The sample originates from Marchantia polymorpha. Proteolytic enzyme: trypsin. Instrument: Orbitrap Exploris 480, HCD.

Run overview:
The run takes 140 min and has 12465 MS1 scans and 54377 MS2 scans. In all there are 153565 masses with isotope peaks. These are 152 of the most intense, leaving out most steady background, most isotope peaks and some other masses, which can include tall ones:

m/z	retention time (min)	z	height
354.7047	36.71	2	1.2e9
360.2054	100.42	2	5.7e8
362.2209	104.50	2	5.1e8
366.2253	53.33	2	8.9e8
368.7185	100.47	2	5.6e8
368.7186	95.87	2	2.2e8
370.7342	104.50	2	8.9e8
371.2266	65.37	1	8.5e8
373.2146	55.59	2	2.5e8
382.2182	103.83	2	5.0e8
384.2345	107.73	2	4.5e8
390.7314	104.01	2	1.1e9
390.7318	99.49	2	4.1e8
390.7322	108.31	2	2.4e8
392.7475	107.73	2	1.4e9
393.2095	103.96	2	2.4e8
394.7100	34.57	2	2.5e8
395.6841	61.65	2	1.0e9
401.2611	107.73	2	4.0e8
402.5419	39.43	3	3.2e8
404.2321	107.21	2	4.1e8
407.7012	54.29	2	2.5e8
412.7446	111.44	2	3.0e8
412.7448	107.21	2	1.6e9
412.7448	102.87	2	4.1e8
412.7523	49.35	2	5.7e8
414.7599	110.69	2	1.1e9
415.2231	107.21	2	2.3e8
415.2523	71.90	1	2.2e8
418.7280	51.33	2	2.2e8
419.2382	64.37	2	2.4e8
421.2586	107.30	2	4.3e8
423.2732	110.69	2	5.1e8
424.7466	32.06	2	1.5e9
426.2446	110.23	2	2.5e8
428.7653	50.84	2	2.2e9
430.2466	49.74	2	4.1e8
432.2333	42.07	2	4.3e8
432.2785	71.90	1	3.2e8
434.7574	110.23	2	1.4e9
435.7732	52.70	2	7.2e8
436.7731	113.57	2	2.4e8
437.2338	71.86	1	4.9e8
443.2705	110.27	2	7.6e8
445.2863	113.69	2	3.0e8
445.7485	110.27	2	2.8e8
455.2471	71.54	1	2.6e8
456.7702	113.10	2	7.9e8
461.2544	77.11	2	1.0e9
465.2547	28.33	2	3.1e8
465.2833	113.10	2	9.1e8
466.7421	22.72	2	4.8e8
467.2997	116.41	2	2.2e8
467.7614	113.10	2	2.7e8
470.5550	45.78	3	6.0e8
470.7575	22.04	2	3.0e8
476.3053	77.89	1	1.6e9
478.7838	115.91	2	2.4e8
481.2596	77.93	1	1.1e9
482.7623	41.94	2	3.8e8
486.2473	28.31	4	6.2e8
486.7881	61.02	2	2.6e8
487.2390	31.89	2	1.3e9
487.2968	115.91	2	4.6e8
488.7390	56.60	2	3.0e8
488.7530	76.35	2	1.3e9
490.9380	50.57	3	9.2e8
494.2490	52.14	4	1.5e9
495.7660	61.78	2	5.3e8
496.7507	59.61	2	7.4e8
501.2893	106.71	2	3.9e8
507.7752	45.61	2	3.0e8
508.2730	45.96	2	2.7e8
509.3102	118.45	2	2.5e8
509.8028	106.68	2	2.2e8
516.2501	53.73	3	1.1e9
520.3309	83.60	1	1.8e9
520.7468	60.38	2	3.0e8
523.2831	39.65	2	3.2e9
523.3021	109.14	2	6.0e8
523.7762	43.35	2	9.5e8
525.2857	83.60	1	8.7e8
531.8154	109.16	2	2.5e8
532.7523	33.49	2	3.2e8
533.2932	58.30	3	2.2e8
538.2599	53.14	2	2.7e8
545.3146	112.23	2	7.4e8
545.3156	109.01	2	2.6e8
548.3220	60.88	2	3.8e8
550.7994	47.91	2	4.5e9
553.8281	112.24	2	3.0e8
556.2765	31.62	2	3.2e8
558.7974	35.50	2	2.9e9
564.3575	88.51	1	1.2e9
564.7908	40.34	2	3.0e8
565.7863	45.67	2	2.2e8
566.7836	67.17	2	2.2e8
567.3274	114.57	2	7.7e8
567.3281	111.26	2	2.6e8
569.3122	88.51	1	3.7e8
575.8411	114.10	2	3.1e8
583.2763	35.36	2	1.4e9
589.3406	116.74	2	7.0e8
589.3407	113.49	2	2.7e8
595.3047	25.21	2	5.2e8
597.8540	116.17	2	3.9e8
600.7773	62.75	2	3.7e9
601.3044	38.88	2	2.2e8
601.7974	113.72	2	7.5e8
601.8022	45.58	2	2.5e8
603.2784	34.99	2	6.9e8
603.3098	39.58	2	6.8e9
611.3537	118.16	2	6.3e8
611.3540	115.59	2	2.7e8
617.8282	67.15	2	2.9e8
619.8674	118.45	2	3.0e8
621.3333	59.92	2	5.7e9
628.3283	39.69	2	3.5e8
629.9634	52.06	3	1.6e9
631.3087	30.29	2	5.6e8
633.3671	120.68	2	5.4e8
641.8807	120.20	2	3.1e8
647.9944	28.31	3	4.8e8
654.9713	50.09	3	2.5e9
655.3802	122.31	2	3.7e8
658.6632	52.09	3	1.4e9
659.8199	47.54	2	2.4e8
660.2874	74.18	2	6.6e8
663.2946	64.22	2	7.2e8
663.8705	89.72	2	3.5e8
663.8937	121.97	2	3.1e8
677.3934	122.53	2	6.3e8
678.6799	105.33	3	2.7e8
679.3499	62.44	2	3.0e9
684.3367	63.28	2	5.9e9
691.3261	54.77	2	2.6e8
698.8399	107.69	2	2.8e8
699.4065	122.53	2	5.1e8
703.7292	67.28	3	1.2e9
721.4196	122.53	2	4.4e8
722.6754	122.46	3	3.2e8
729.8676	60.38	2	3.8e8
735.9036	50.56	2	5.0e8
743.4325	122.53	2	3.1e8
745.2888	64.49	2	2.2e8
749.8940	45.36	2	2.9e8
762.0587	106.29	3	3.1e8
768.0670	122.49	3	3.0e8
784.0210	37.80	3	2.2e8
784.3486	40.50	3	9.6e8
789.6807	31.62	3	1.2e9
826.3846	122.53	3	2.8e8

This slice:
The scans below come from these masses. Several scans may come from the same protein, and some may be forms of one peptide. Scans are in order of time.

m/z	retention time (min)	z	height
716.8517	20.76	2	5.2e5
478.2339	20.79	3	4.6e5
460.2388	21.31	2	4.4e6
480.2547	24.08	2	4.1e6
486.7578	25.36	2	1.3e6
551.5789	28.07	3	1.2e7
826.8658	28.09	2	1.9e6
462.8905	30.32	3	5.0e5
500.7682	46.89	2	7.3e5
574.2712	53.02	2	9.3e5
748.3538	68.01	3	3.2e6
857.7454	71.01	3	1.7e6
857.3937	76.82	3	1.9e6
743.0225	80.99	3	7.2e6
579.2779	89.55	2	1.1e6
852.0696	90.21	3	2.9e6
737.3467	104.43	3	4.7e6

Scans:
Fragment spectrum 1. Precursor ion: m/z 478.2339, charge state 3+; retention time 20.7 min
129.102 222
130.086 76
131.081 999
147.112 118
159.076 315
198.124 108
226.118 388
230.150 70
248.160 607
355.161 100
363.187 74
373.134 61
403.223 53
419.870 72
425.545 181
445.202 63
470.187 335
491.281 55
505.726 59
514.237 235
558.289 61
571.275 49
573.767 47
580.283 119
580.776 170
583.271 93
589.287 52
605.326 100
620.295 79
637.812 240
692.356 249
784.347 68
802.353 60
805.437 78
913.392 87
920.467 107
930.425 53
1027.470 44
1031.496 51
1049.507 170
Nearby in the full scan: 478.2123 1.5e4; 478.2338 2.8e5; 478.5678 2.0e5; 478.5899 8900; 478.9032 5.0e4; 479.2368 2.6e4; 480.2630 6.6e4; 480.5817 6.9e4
Annotation: 131.081 a2, 248.160 y2, 226.118 int(PQ), 470.187 int(PQED), 159.076 b2, 692.356 y6, 637.812 y11(2+), 129.102 y1-H2O, 425.545 y11(3+), 1049.507 y9, 580.776 y10-NH3(2+), 580.283 y10-H2O(2+), 147.112 y1, 198.124 int(PQ-CO), 920.467 y8, 605.326 y5, 355.161 int(PQE), 583.271 int(PQEDI), 805.437 y7, 130.086 y1-NH3, 363.187 y3, 230.150 y2-H2O, 445.202 int(SNKD), 373.134 int(QED), 491.281 y4, 403.223 y7(2+), 589.287 y10(2+), 1031.496 y9-H2O
Proposed peptide: SAPQEDISNKDTK
Estimated confidence: secure, 99%

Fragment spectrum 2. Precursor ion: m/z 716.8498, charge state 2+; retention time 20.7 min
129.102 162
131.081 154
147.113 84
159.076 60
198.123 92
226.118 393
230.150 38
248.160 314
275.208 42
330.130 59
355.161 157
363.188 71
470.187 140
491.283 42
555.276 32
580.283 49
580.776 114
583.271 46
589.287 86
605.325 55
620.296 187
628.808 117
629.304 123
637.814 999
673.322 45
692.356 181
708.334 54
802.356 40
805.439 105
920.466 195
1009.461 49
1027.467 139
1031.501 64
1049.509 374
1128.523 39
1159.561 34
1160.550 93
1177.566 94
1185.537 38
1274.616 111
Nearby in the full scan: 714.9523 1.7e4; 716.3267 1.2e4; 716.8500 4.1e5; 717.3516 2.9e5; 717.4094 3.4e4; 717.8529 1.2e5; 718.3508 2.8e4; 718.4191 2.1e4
The same neutral mass as scan 1, at another charge and at about the same time. The peaks in common include scan 1's y4, y5, y6, y7, y8, y9, y10(2+) and y11(2+).
Annotation: 637.814 y11(2+), 226.118 int(PQ), 1049.509 y9, 248.160 y2, 920.466 y8, 692.356 y6, 129.102 y1-H2O, 355.161 int(PQE), 131.081 a2, 470.187 int(PQED), 629.304 y11-NH3(2+), 628.808 y11-H2O(2+), 580.776 y10-NH3(2+), 1274.616 y11, 805.439 y7, 1177.566 y10, 1160.550 y10-NH3, 198.123 int(PQ-CO), 589.287 y10(2+), 147.113 y1, 363.188 y3, 1031.501 y9-H2O, 159.076 b2, 605.325 y5, 708.334 precursor-NH3(2+), 580.283 y10-H2O(2+), 583.271 int(PQEDI), 491.283 y4, 230.150 y2-H2O, 1185.537 b11, 1159.561 y10-H2O
Proposed peptide: SAPQEDISNKDTK
Estimated confidence: secure, 99%

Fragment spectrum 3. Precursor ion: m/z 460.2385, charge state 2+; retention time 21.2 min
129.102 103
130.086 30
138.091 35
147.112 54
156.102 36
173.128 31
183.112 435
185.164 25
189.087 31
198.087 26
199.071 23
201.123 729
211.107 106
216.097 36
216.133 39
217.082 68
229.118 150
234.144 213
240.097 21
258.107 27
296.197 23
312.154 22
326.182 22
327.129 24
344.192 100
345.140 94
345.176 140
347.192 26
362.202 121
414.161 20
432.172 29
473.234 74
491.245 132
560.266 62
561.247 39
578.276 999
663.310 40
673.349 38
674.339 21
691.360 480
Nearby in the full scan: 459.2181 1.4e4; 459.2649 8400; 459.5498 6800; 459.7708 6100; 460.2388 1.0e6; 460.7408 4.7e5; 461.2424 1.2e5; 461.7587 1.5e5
Annotation: 578.276 y5, 201.123 a2, 691.360 y6, 234.144 y2, 229.118 b2, 345.176 y3-NH3, 491.245 y4, 362.202 y3, 211.107 b2-H2O, 129.102 y1-H2O, 344.192 y3-H2O, 345.140 int(SEQ), 473.234 y4-H2O, 217.082 int(SE), 560.266 y5-H2O, 147.112 y1, 561.247 y5-NH3, 216.133 y2-H2O, 673.349 y6-H2O, 216.097 int(QS), 189.087 int(SE-CO), 130.086 y1-NH3, 432.172 int(SEQS), 258.107 int(EQ), 198.087 int(QS-H2O), 327.129 int(SEQ-H2O), 199.071 int(SE-H2O), 674.339 y6-NH3, 240.097 int(EQ-H2O)
Proposed peptide: EVISEQSK
Estimated confidence: secure, 99%

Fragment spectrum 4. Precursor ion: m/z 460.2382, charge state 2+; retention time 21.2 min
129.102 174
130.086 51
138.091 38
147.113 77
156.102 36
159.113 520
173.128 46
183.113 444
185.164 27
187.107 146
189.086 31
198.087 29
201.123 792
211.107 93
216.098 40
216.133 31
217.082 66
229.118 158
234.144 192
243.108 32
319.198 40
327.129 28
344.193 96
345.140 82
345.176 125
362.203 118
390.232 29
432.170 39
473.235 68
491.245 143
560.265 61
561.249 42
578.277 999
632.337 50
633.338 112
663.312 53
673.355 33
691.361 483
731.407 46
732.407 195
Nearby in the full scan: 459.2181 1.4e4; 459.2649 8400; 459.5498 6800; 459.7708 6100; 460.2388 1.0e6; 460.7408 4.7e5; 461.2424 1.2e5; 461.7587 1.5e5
Same precursor as scan 3 and at about the same time. The peaks in common include scan 3's b2, y1, y2, y3, y4, y5 and y6.
Annotation: 578.277 y5, 201.123 a2, 691.361 y6, 234.144 y2, 129.102 y1-H2O, 229.118 b2, 491.245 y4, 345.176 y3-NH3, 362.203 y3, 344.193 y3-H2O, 211.107 b2-H2O, 345.140 int(SEQ), 147.113 y1, 473.235 y4-H2O, 217.082 int(SE), 560.265 y5-H2O, 130.086 y1-NH3, 561.249 y5-NH3, 216.098 int(QS), 432.170 int(SEQS), 673.355 y6-H2O, 189.086 int(SE-CO), 216.133 y2-H2O, 198.087 int(QS-H2O), 327.129 int(SEQ-H2O)
Proposed peptide: EVISEQSK
Estimated confidence: secure, 99%
Apparently also in the isolation window: SVVNQATAK/2 at m/z 459.26, with 187.107 b2, 319.198 y3, 390.232 y4, 632.337 y6, 731.407 y7

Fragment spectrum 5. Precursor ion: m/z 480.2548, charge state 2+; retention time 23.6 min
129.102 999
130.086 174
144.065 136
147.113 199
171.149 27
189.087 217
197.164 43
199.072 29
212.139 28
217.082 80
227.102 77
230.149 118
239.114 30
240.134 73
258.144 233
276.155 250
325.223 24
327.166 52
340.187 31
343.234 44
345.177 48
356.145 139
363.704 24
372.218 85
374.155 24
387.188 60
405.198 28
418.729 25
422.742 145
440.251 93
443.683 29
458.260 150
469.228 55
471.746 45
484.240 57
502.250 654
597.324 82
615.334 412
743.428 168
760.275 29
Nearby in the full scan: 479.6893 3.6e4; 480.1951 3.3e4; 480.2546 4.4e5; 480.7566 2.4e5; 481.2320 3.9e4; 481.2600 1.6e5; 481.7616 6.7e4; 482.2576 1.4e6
Annotation: 129.102 y1-H2O, 502.250 y4, 615.334 y5, 276.155 y2, 258.144 y2-H2O, 189.087 a2, 147.113 y1, 130.086 y1-NH3, 743.428 y6, 458.260 b4, 422.742 y7(2+), 356.145 int(PEE), 230.149 int(TK), 440.251 b4-H2O, 372.218 y6(2+), 597.324 y5-H2O, 217.082 b2, 227.102 int(PE), 387.188 y3-H2O, 484.240 y4-H2O, 469.228 int(LPEE), 327.166 b3-H2O, 345.177 b3, 471.746 precursor-NH3(2+), 343.234 int(TKL), 340.187 int(LPE), 199.072 b2-H2O, 405.198 y3, 212.139 int(TK-H2O), 363.704 y6-NH3(2+), 325.223 int(TKL-H2O)
Proposed peptide: DTKLPEEK
Estimated confidence: secure, 99%

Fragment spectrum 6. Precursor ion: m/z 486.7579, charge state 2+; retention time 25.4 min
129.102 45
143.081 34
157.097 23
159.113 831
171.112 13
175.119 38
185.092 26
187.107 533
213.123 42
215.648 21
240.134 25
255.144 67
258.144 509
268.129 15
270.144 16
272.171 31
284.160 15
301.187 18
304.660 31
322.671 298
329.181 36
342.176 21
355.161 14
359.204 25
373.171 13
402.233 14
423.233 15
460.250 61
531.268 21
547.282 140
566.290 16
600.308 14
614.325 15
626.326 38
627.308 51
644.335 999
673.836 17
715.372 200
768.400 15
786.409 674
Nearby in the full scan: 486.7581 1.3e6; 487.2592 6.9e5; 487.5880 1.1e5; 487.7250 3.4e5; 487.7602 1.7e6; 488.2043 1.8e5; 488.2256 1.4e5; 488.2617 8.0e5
Annotation: 644.335 y6, 159.113 a2, 786.409 y8, 187.107 b2, 258.144 b3, 322.671 y6(2+), 715.372 y7, 547.282 y5, 255.144 y2-NH3, 460.250 y4, 627.308 y6-NH3, 626.326 y6-H2O, 175.119 y1, 329.181 b4, 143.081 int(AA), 272.171 y2, 185.092 int(PS), 240.134 b3-H2O, 359.204 y3, 157.097 int(PS-CO), 342.176 y3-NH3, 301.187 a4, 768.400 y8-H2O, 171.112 int(VA), 373.171 int(PSTS)
Proposed peptide: SVAAPSTSPR
Estimated confidence: secure, 99%

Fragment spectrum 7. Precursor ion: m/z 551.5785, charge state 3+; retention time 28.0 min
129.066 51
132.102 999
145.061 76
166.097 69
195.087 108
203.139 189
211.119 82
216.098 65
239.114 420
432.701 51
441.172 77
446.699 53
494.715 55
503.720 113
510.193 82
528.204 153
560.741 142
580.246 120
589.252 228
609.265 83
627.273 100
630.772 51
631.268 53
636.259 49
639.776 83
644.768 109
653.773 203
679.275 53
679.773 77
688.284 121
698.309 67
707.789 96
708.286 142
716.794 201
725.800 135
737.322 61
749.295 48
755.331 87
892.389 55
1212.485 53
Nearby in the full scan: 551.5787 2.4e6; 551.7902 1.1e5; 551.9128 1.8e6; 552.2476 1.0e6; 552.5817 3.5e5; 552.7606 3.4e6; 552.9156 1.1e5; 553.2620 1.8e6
Annotation: 132.102 y1, 239.114 b2, 589.252 b12(2+), 653.773 b13(2+), 716.794 b15-H2O(2+), 203.139 y2, 528.204 b5, 560.741 b11(2+), 725.800 b15(2+), 688.284 b14-H2O(2+), 580.246 b12-H2O(2+), 503.720 b10(2+), 644.768 b13-H2O(2+), 195.087 int(GH), 627.273 b6, 755.331 b8, 609.265 b6-H2O, 211.119 a2, 510.193 b5-H2O, 441.172 b4, 145.061 int(SG), 698.309 b7, 216.098 int(SGA), 737.322 b8-H2O, 494.715 b10-H2O(2+), 892.389 b9, 446.699 b9(2+), 129.066 int(AG)
Proposed peptide: HTSDSVAGHNNGESGAL
Estimated confidence: secure, 99%

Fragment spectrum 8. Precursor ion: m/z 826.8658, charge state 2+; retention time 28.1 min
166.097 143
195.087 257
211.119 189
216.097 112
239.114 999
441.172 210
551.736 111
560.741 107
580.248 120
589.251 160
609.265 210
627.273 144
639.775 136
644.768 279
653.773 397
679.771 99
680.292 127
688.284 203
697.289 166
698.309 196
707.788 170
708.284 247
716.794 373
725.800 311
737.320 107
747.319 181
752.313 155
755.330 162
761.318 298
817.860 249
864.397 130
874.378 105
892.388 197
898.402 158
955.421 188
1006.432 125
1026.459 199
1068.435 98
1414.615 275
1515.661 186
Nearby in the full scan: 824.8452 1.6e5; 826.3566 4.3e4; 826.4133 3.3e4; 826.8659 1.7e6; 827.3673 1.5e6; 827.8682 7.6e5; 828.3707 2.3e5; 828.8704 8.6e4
Same neutral mass as scan 7, at another charge and at about the same time. The peaks in common include that scan's b6, b7, b8, b9, b11(2+), b12(2+), b13(2+) and b15(2+).
Annotation: 239.114 b2, 653.773 b13(2+), 716.794 b15-H2O(2+), 725.800 b15(2+), 761.318 b16(2+), 644.768 b13-H2O(2+), 1414.615 y15, 195.087 int(GH), 817.860 precursor-H2O(2+), 441.172 b4, 609.265 b6-H2O, 688.284 b14-H2O(2+), 1026.459 y11, 892.388 b9, 698.309 b7, 211.119 a2, 955.421 y10, 1515.661 y16, 697.289 b14(2+), 755.330 b8, 589.251 b12(2+), 898.402 y9, 752.313 b16-H2O(2+), 627.273 b6, 864.397 a9, 1006.432 b10, 580.248 b12-H2O(2+), 216.097 int(SGA), 551.736 b11-H2O(2+), 737.320 b8-H2O, 560.741 b11(2+), 874.378 b9-H2O
Proposed peptide: HTSDSVAGHNNGESGAL
Estimated confidence: secure, 99%

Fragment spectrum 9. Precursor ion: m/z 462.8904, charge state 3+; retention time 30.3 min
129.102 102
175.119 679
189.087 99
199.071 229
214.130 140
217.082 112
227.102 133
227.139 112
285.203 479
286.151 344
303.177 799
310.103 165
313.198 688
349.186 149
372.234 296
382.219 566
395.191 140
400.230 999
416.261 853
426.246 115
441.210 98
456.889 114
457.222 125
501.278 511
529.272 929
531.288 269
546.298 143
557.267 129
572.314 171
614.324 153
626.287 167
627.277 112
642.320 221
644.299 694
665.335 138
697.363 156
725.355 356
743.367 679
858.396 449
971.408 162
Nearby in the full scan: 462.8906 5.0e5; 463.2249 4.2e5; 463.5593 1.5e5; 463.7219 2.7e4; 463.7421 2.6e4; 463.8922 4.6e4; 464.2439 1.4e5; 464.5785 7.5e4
Annotation: 400.230 b4, 529.272 b5, 416.261 y3, 303.177 y2, 644.299 b6, 313.198 b3, 175.119 y1, 743.367 y6, 382.219 b4-H2O, 501.278 a5, 285.203 a3, 858.396 y7, 725.355 y6-H2O, 286.151 y2-NH3, 372.234 a4, 531.288 y4, 199.071 int(T[Dehydrated]D), 626.287 b6-H2O, 971.408 b9, 614.324 y5, 214.130 b2, 457.222 precursor-H2O(3+) isotope, 456.889 precursor-H2O(3+), 217.082 int(SE), 627.277 b6-NH3, 189.087 int(SE-CO)
Proposed peptide: RGVSEDET[Dehydrated]DIQR
Estimated confidence: probable, 85%
Close rivals: other - outside chance, 15%

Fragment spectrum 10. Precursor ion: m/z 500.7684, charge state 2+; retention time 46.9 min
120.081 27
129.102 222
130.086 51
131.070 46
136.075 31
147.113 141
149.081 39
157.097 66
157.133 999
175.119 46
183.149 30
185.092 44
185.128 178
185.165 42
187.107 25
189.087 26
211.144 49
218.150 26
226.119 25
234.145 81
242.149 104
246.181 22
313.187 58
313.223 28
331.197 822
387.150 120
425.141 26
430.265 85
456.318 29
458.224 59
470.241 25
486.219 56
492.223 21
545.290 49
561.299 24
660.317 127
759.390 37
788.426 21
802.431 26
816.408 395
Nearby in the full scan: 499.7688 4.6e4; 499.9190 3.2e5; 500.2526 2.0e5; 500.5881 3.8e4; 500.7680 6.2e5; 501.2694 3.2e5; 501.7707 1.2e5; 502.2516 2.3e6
Annotation: 157.133 a2, 331.197 y3, 816.408 y8, 129.102 y1-H2O, 185.128 b2, 147.113 y1, 660.317 y6, 387.150 int(GVDD), 242.149 b3, 430.265 y4, 234.145 y2, 157.097 int(GV), 313.187 y3-H2O, 130.086 y1-NH3, 545.290 y5, 185.092 int(PS), 759.390 y7
Proposed peptide: AIGVDDVPSK
Estimated confidence: secure, 99%

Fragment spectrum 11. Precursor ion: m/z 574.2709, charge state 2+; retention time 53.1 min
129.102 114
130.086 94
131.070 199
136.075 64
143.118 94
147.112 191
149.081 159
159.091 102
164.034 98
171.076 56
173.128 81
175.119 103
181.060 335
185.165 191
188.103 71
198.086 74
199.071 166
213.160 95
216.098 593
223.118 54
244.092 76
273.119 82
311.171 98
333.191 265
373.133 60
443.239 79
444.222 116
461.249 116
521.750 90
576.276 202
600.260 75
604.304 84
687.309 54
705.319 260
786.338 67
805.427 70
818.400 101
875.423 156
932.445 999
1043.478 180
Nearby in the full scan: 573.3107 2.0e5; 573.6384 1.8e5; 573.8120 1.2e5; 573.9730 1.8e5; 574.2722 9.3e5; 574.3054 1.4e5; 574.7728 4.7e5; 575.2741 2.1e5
Annotation: 932.445 y8, 216.098 b2, 333.191 y2, 705.319 y5, 576.276 y4, 147.112 y1, 1043.478 y9-NH3, 199.071 b2-NH3, 875.423 y7, 444.222 y3-NH3, 461.249 y3, 129.102 y1-H2O, 159.091 immonium W, 818.400 y6, 130.086 y1-NH3, 521.750 y9-H2O(2+), 273.119 b3, 443.239 y3-H2O, 244.092 int(DQ), 198.086 b2-H2O, 188.103 a2, 373.133 int(EDQ), 687.309 y5-H2O
Proposed peptide: SQGGLEDQWK
Estimated confidence: secure, 99%

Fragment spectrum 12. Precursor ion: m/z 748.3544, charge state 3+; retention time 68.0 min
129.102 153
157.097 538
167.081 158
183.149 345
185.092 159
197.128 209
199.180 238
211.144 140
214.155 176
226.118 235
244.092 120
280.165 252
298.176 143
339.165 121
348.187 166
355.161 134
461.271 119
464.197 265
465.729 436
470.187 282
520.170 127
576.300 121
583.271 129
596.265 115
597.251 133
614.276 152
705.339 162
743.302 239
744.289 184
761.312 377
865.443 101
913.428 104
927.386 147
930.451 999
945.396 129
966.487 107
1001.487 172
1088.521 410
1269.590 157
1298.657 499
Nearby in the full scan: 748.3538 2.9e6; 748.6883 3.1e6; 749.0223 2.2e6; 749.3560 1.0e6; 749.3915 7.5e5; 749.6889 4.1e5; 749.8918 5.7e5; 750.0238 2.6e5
Annotation: 930.451 y8, 157.097 int(PS-CO), 1298.657 y12, 465.729 y8(2+), 1088.521 y10, 761.312 b6, 183.149 int(PL-CO), 470.187 int(PQED), 280.165 int(SPL-H2O), 743.302 b6-H2O, 226.118 int(PQ), 744.289 b6-NH3, 214.155 a2, 1001.487 y9, 348.187 y3, 705.339 y6, 185.092 int(PS), 167.081 int(PS-H2O), 129.102 y1-H2O, 614.276 b5, 927.386 b8-H2O, 298.176 int(SPL), 211.144 int(PL), 355.161 int(PQE), 597.251 b5-NH3, 583.271 int(PQEDI), 945.396 b8, 520.170 int(NEEM[Oxidation]), 339.165 b3-NH3, 576.300 y5, 244.092 int(NE), 461.271 y4, 596.265 b5-H2O, 913.428 y8-NH3
Proposed peptide: QLNEEM[Oxidation]PSPLSAPQEDISNK
Estimated confidence: secure, 99%

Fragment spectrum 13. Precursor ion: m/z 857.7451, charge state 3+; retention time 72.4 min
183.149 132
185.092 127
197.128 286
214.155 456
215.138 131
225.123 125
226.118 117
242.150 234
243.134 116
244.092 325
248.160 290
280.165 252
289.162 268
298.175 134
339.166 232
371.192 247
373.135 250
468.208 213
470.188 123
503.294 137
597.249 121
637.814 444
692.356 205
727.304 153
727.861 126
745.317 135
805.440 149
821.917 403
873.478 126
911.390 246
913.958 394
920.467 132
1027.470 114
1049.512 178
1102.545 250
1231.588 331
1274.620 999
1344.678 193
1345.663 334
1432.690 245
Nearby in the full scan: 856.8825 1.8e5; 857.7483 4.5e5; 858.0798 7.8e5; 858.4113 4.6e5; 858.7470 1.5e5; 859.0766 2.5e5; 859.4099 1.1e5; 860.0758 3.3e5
Against scan 2, the neutral mass is about 1138.53 Da heavier. Shared peaks include scan 2's y2, y6, y7, y8, y9, y11 and y11(2+).
Annotation: 1274.620 y11, 214.155 a2, 637.814 y11(2+), 821.917 y15(2+), 913.958 y17(2+), 1345.663 y12, 244.092 int(NE), 248.160 y2, 280.165 int(SPL-H2O), 373.135 int(NEE), 911.390 b8-H2O, 1432.690 y13, 242.150 b2, 339.166 b3-NH3, 468.208 b4-NH3, 692.356 y6, 1049.512 y9, 727.304 b6-H2O, 805.440 y7, 745.317 b6, 298.175 int(SPL), 920.467 y8, 185.092 int(PS), 225.123 b2-NH3, 470.188 int(PQED), 597.249 b5-NH3, 226.118 int(PQ)
Proposed peptide: QLNEEMPSPLSAPQEDISNKDTK
Estimated confidence: secure, 99%
Apparently also in the isolation window: IEQLENDEQLTIGGR/2 at m/z 857.93, with 243.134 b2, 289.162 y3, 371.192 b3, 503.294 y5, 873.478 y8, 1102.545 y10, 1231.588 y11, 1344.678 y12

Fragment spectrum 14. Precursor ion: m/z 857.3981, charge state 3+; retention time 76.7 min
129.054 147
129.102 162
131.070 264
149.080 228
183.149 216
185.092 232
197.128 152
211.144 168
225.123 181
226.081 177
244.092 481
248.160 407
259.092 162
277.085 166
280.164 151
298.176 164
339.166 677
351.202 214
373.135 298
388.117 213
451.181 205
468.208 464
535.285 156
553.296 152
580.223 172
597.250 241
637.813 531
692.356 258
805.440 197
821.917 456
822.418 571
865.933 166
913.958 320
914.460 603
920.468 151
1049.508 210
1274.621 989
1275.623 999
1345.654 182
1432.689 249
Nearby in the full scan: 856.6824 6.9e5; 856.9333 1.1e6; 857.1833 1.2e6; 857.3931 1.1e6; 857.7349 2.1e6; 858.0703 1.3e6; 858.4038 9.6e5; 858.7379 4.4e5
Compared with scan 13, this peptide measures about 1.04 Da lighter. Shared peaks include that scan's y8, y9, y11, y11(2+), y12, y13, y15(2+) and y17(2+).
Annotation: 1275.623 y11 isotope, 1274.621 y11, 339.166 b3, 914.460 y17(2+) isotope, 822.418 y15(2+) isotope, 637.813 y11(2+), 244.092 int(NE), 468.208 b4, 821.917 y15(2+), 248.160 y2, 913.958 y17(2+), 373.135 int(NEE), 692.356 y6, 1432.689 y13, 597.250 b5, 185.092 int(PS), 183.149 int(PL-CO), 1049.508 y9, 451.181 b4-NH3, 805.440 y7, 1345.654 y12, 225.123 b2, 226.081 int(NE-H2O), 580.223 b5-NH3, 211.144 int(PL), 277.085 int(EM[Oxidation]), 298.176 int(SPL), 259.092 int(EE), 129.102 y1-H2O, 197.128 a2, 553.296 int(PSPLSA), 920.468 y8, 280.164 int(SPL-H2O)
Proposed peptide: [Gln->pyro-Glu]-QLNEEM[Oxidation]PSPLSAPQEDISNKDTK
Estimated confidence: secure, 99%

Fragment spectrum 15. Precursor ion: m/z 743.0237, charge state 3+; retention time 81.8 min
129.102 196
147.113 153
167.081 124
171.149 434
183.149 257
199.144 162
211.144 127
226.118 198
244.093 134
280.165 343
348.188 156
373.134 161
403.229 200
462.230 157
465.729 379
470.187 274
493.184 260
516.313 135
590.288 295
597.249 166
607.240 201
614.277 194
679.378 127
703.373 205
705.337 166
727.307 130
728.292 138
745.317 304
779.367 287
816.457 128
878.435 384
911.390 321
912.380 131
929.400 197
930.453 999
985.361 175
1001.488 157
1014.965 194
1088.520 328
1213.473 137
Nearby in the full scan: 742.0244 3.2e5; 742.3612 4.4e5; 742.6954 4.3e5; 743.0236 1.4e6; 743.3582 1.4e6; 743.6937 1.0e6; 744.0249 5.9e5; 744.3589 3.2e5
Compared with scan 12, this peptide measures about 15.99 Da lighter. The peaks in common include scan 12's b5, y3, y6, y8, y8(2+), y9 and y10. Shifted by that mass: that scan's b6 to 745.317, b8 to 929.400.
Annotation: 930.453 y8, 465.729 y8(2+), 1088.520 y10, 911.390 b8-H2O, 745.317 b6, 470.187 int(PQED), 183.149 int(PL-CO), 226.118 int(PQ), 929.400 b8, 129.102 y1-H2O, 614.277 b5, 597.249 b5-NH3, 705.337 y6, 373.134 int(NEE), 1001.488 y9, 348.188 y3, 147.113 y1, 728.292 b6-NH3, 244.093 int(NE), 912.380 b8-NH3, 727.307 b6-H2O, 211.144 int(PL)
Proposed peptide: QLNEEMPSPLSAPQEDISNK
Estimated confidence: probable, 90%

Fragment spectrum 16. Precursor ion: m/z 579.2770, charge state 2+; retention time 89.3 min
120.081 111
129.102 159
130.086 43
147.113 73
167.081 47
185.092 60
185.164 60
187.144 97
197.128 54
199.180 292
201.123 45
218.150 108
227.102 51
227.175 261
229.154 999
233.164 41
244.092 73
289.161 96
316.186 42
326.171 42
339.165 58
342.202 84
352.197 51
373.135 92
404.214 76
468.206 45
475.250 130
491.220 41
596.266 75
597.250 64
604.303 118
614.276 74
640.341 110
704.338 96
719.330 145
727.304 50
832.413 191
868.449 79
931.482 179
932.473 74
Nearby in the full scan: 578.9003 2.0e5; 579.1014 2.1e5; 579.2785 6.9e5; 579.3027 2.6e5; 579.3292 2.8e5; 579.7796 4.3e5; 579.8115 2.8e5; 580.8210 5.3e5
Annotation: 229.154 y2, 373.135 int(NEE), 596.266 b5-H2O, 614.276 b5, 597.250 b5-NH3, 339.165 b3-NH3, 727.304 b6-H2O, 468.206 b4-NH3, 316.186 y3
Proposed peptide: QLNEEMPSPL
Estimated confidence: probable, 85%
Close rivals: other - outside chance, 15%

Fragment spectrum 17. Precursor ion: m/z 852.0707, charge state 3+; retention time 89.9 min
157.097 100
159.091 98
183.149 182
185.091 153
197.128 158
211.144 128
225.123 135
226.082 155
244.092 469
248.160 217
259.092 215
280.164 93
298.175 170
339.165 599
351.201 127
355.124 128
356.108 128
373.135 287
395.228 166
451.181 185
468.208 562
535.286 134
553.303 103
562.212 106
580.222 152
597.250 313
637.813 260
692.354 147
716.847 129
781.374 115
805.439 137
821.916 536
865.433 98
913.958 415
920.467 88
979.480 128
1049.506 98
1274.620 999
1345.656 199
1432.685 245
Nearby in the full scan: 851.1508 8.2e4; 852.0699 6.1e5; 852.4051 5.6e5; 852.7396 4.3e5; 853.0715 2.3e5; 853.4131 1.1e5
Relative to scan 14, the neutral mass is about 15.98 Da lighter. Recurring here: scan 14's y8, y9, y11, y11(2+), y12, y13, y15(2+) and y17(2+).
Annotation: 1274.620 y11, 339.165 b3, 468.208 b4, 821.916 y15(2+), 244.092 int(NE), 913.958 y17(2+), 597.250 b5, 373.135 int(NEE), 637.813 y11(2+), 1432.685 y13, 248.160 y2, 259.092 int(EE), 1345.656 y12, 451.181 b4-NH3, 183.149 int(PL-CO), 298.175 int(SPL), 395.228 int(PSPL), 197.128 a2, 226.082 int(NE-H2O), 185.091 int(PS), 580.222 b5-NH3, 692.354 y6, 805.439 y7, 225.123 b2, 716.847 y13(2+), 211.144 int(PL), 355.124 int(NEE-H2O), 979.480 y18(2+), 157.097 int(PS-CO), 1049.506 y9, 865.433 y16(2+), 280.164 int(SPL-H2O), 920.467 y8
Proposed peptide: [Gln->pyro-Glu]-QLNEEMPSPLSAPQEDISNKDTK
Estimated confidence: secure, 99%

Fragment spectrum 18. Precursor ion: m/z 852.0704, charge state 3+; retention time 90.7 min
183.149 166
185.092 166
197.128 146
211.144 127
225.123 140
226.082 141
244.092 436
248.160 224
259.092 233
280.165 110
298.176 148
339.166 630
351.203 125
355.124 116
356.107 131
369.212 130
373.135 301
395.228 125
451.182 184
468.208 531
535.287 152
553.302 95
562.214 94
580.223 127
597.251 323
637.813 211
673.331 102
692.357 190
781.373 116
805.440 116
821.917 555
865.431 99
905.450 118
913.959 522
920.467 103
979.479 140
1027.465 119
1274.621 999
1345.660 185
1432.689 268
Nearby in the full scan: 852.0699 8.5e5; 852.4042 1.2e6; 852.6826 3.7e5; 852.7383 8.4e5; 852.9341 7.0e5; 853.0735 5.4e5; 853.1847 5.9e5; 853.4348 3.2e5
The same precursor as scan 17. Recurring here: scan 17's y11, y11(2+), y12, y13, y15(2+), y16(2+), y17(2+) and y18(2+).
Annotation: 1274.621 y11, 339.166 b3, 821.917 y15(2+), 468.208 b4, 913.959 y17(2+), 244.092 int(NE), 597.251 b5, 373.135 int(NEE), 1432.689 y13, 259.092 int(EE), 248.160 y2, 637.813 y11(2+), 692.357 y6, 1345.660 y12, 451.182 b4-NH3, 185.092 int(PS), 183.149 int(PL-CO), 298.176 int(SPL), 197.128 a2, 226.082 int(NE-H2O), 225.123 b2, 979.479 y18(2+), 369.212 int(PLSA), 580.223 b5-NH3, 211.144 int(PL), 395.228 int(PSPL), 905.450 y17-NH3(2+), 355.124 int(NEE-H2O), 805.440 y7, 280.165 int(SPL-H2O), 920.467 y8, 673.331 y12(2+), 865.431 y16(2+)
Proposed peptide: [Gln->pyro-Glu]-QLNEEMPSPLSAPQEDISNKDTK
Estimated confidence: secure, 99%

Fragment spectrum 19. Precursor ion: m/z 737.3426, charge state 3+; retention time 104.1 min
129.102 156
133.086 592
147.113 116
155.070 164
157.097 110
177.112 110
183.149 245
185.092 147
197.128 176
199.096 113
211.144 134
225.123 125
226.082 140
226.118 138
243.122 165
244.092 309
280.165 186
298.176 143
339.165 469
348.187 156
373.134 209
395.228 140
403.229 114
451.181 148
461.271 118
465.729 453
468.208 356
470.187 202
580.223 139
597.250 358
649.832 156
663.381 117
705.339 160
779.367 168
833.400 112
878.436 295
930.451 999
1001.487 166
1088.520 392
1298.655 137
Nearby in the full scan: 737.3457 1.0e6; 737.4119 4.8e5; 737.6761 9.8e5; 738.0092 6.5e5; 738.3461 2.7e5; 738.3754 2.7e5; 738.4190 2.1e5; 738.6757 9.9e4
Relative to scan 15, this peptide measures about 17.04 Da lighter. The peaks in common include scan 15's y1, y3, y6, y8, y8(2+), y9 and y10.
Annotation: 930.451 y8, 339.165 b3, 465.729 y8(2+), 1088.520 y10, 597.250 b5, 468.208 b4, 244.092 int(NE), 183.149 int(PL-CO), 373.134 int(NEE), 470.187 int(PQED), 280.165 int(SPL-H2O), 197.128 a2, 1001.487 y9, 705.339 y6, 129.102 y1-H2O, 649.832 y12(2+), 348.187 y3, 451.181 b4-NH3, 185.092 int(PS), 298.176 int(SPL), 395.228 int(PSPL), 226.082 int(NE-H2O), 580.223 b5-NH3, 226.118 int(PQ), 1298.655 y12, 211.144 int(PL), 225.123 b2, 461.271 y4, 147.113 y1, 833.400 y7, 157.097 int(PS-CO)
Proposed peptide: [Gln->pyro-Glu]-QLNEEMPSPLSAPQEDISNK
Estimated confidence: secure, 99%
Apparently also in the isolation window: LGEHNIDVLEGNEQFINAAK/3 at m/z 737.70, with 403.229 y4, 663.381 y6, 779.367 b7, 878.436 b8

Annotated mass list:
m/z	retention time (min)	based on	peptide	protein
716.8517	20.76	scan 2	SAPQEDISNKDTK	Uncharacterized protein (A0A176WCI0)
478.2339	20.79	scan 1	SAPQEDISNKDTK	Uncharacterized protein (A0A176WCI0)
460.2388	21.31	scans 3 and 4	EVISEQSK	Uncharacterized protein (A0A176WCI0)
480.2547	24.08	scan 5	DTKLPEEK	Uncharacterized protein (A0A176WCI0)
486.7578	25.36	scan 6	SVAAPSTSPR	D-3-phosphoglycerate dehydrogenase (A0A176WQX5)
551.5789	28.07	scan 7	HTSDSVAGHNNGESGAL	Uncharacterized protein (A0A176WCI0)
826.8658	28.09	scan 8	HTSDSVAGHNNGESGAL	Uncharacterized protein (A0A176WCI0)
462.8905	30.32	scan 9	RGVSEDET[Dehydrated]DIQR	Calcium-transporting ATPase (A0AAF6BNC2)
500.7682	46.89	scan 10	AIGVDDVPSK	D-3-phosphoglycerate dehydrogenase (A0A176WQX5)
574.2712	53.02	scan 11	SQGGLEDQWK	C2 DOCK-type domain-containing protein (A0A2R6XDN5)
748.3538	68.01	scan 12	QLNEEM[Oxidation]PSPLSAPQEDISNK	Uncharacterized protein (A0A176WCI0)
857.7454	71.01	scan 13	QLNEEMPSPLSAPQEDISNKDTK	Uncharacterized protein (A0A176WCI0)
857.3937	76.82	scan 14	[Gln->pyro-Glu]-QLNEEM[Oxidation]PSPLSAPQEDISNKDTK	Uncharacterized protein (A0A176WCI0)
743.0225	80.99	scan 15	QLNEEMPSPLSAPQEDISNK	Uncharacterized protein (A0A176WCI0)
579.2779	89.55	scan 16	QLNEEMPSPL	Uncharacterized protein (A0A176WCI0)
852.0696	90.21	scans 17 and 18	[Gln->pyro-Glu]-QLNEEMPSPLSAPQEDISNKDTK	Uncharacterized protein (A0A176WCI0)
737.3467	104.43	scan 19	[Gln->pyro-Glu]-QLNEEMPSPLSAPQEDISNK	Uncharacterized protein (A0A176WCI0)

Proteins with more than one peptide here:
- Scans 1, 2, 3, 4, 5, 7, 8, 12, 13, 14, 15, 16, 17, 18 and 19: 7 peptides of Uncharacterized protein (AXG93_773s1860, A0A176WCI0). These scans cover residues 332-359, 364-371 and 380-396 of its 400 residues.
- Scans 6 and 10: 2 peptides of D-3-phosphoglycerate dehydrogenase (AXG93_1333s1150, A0A176WQX5). These scans cover residues 71-80 and 601-610 of its 630 residues.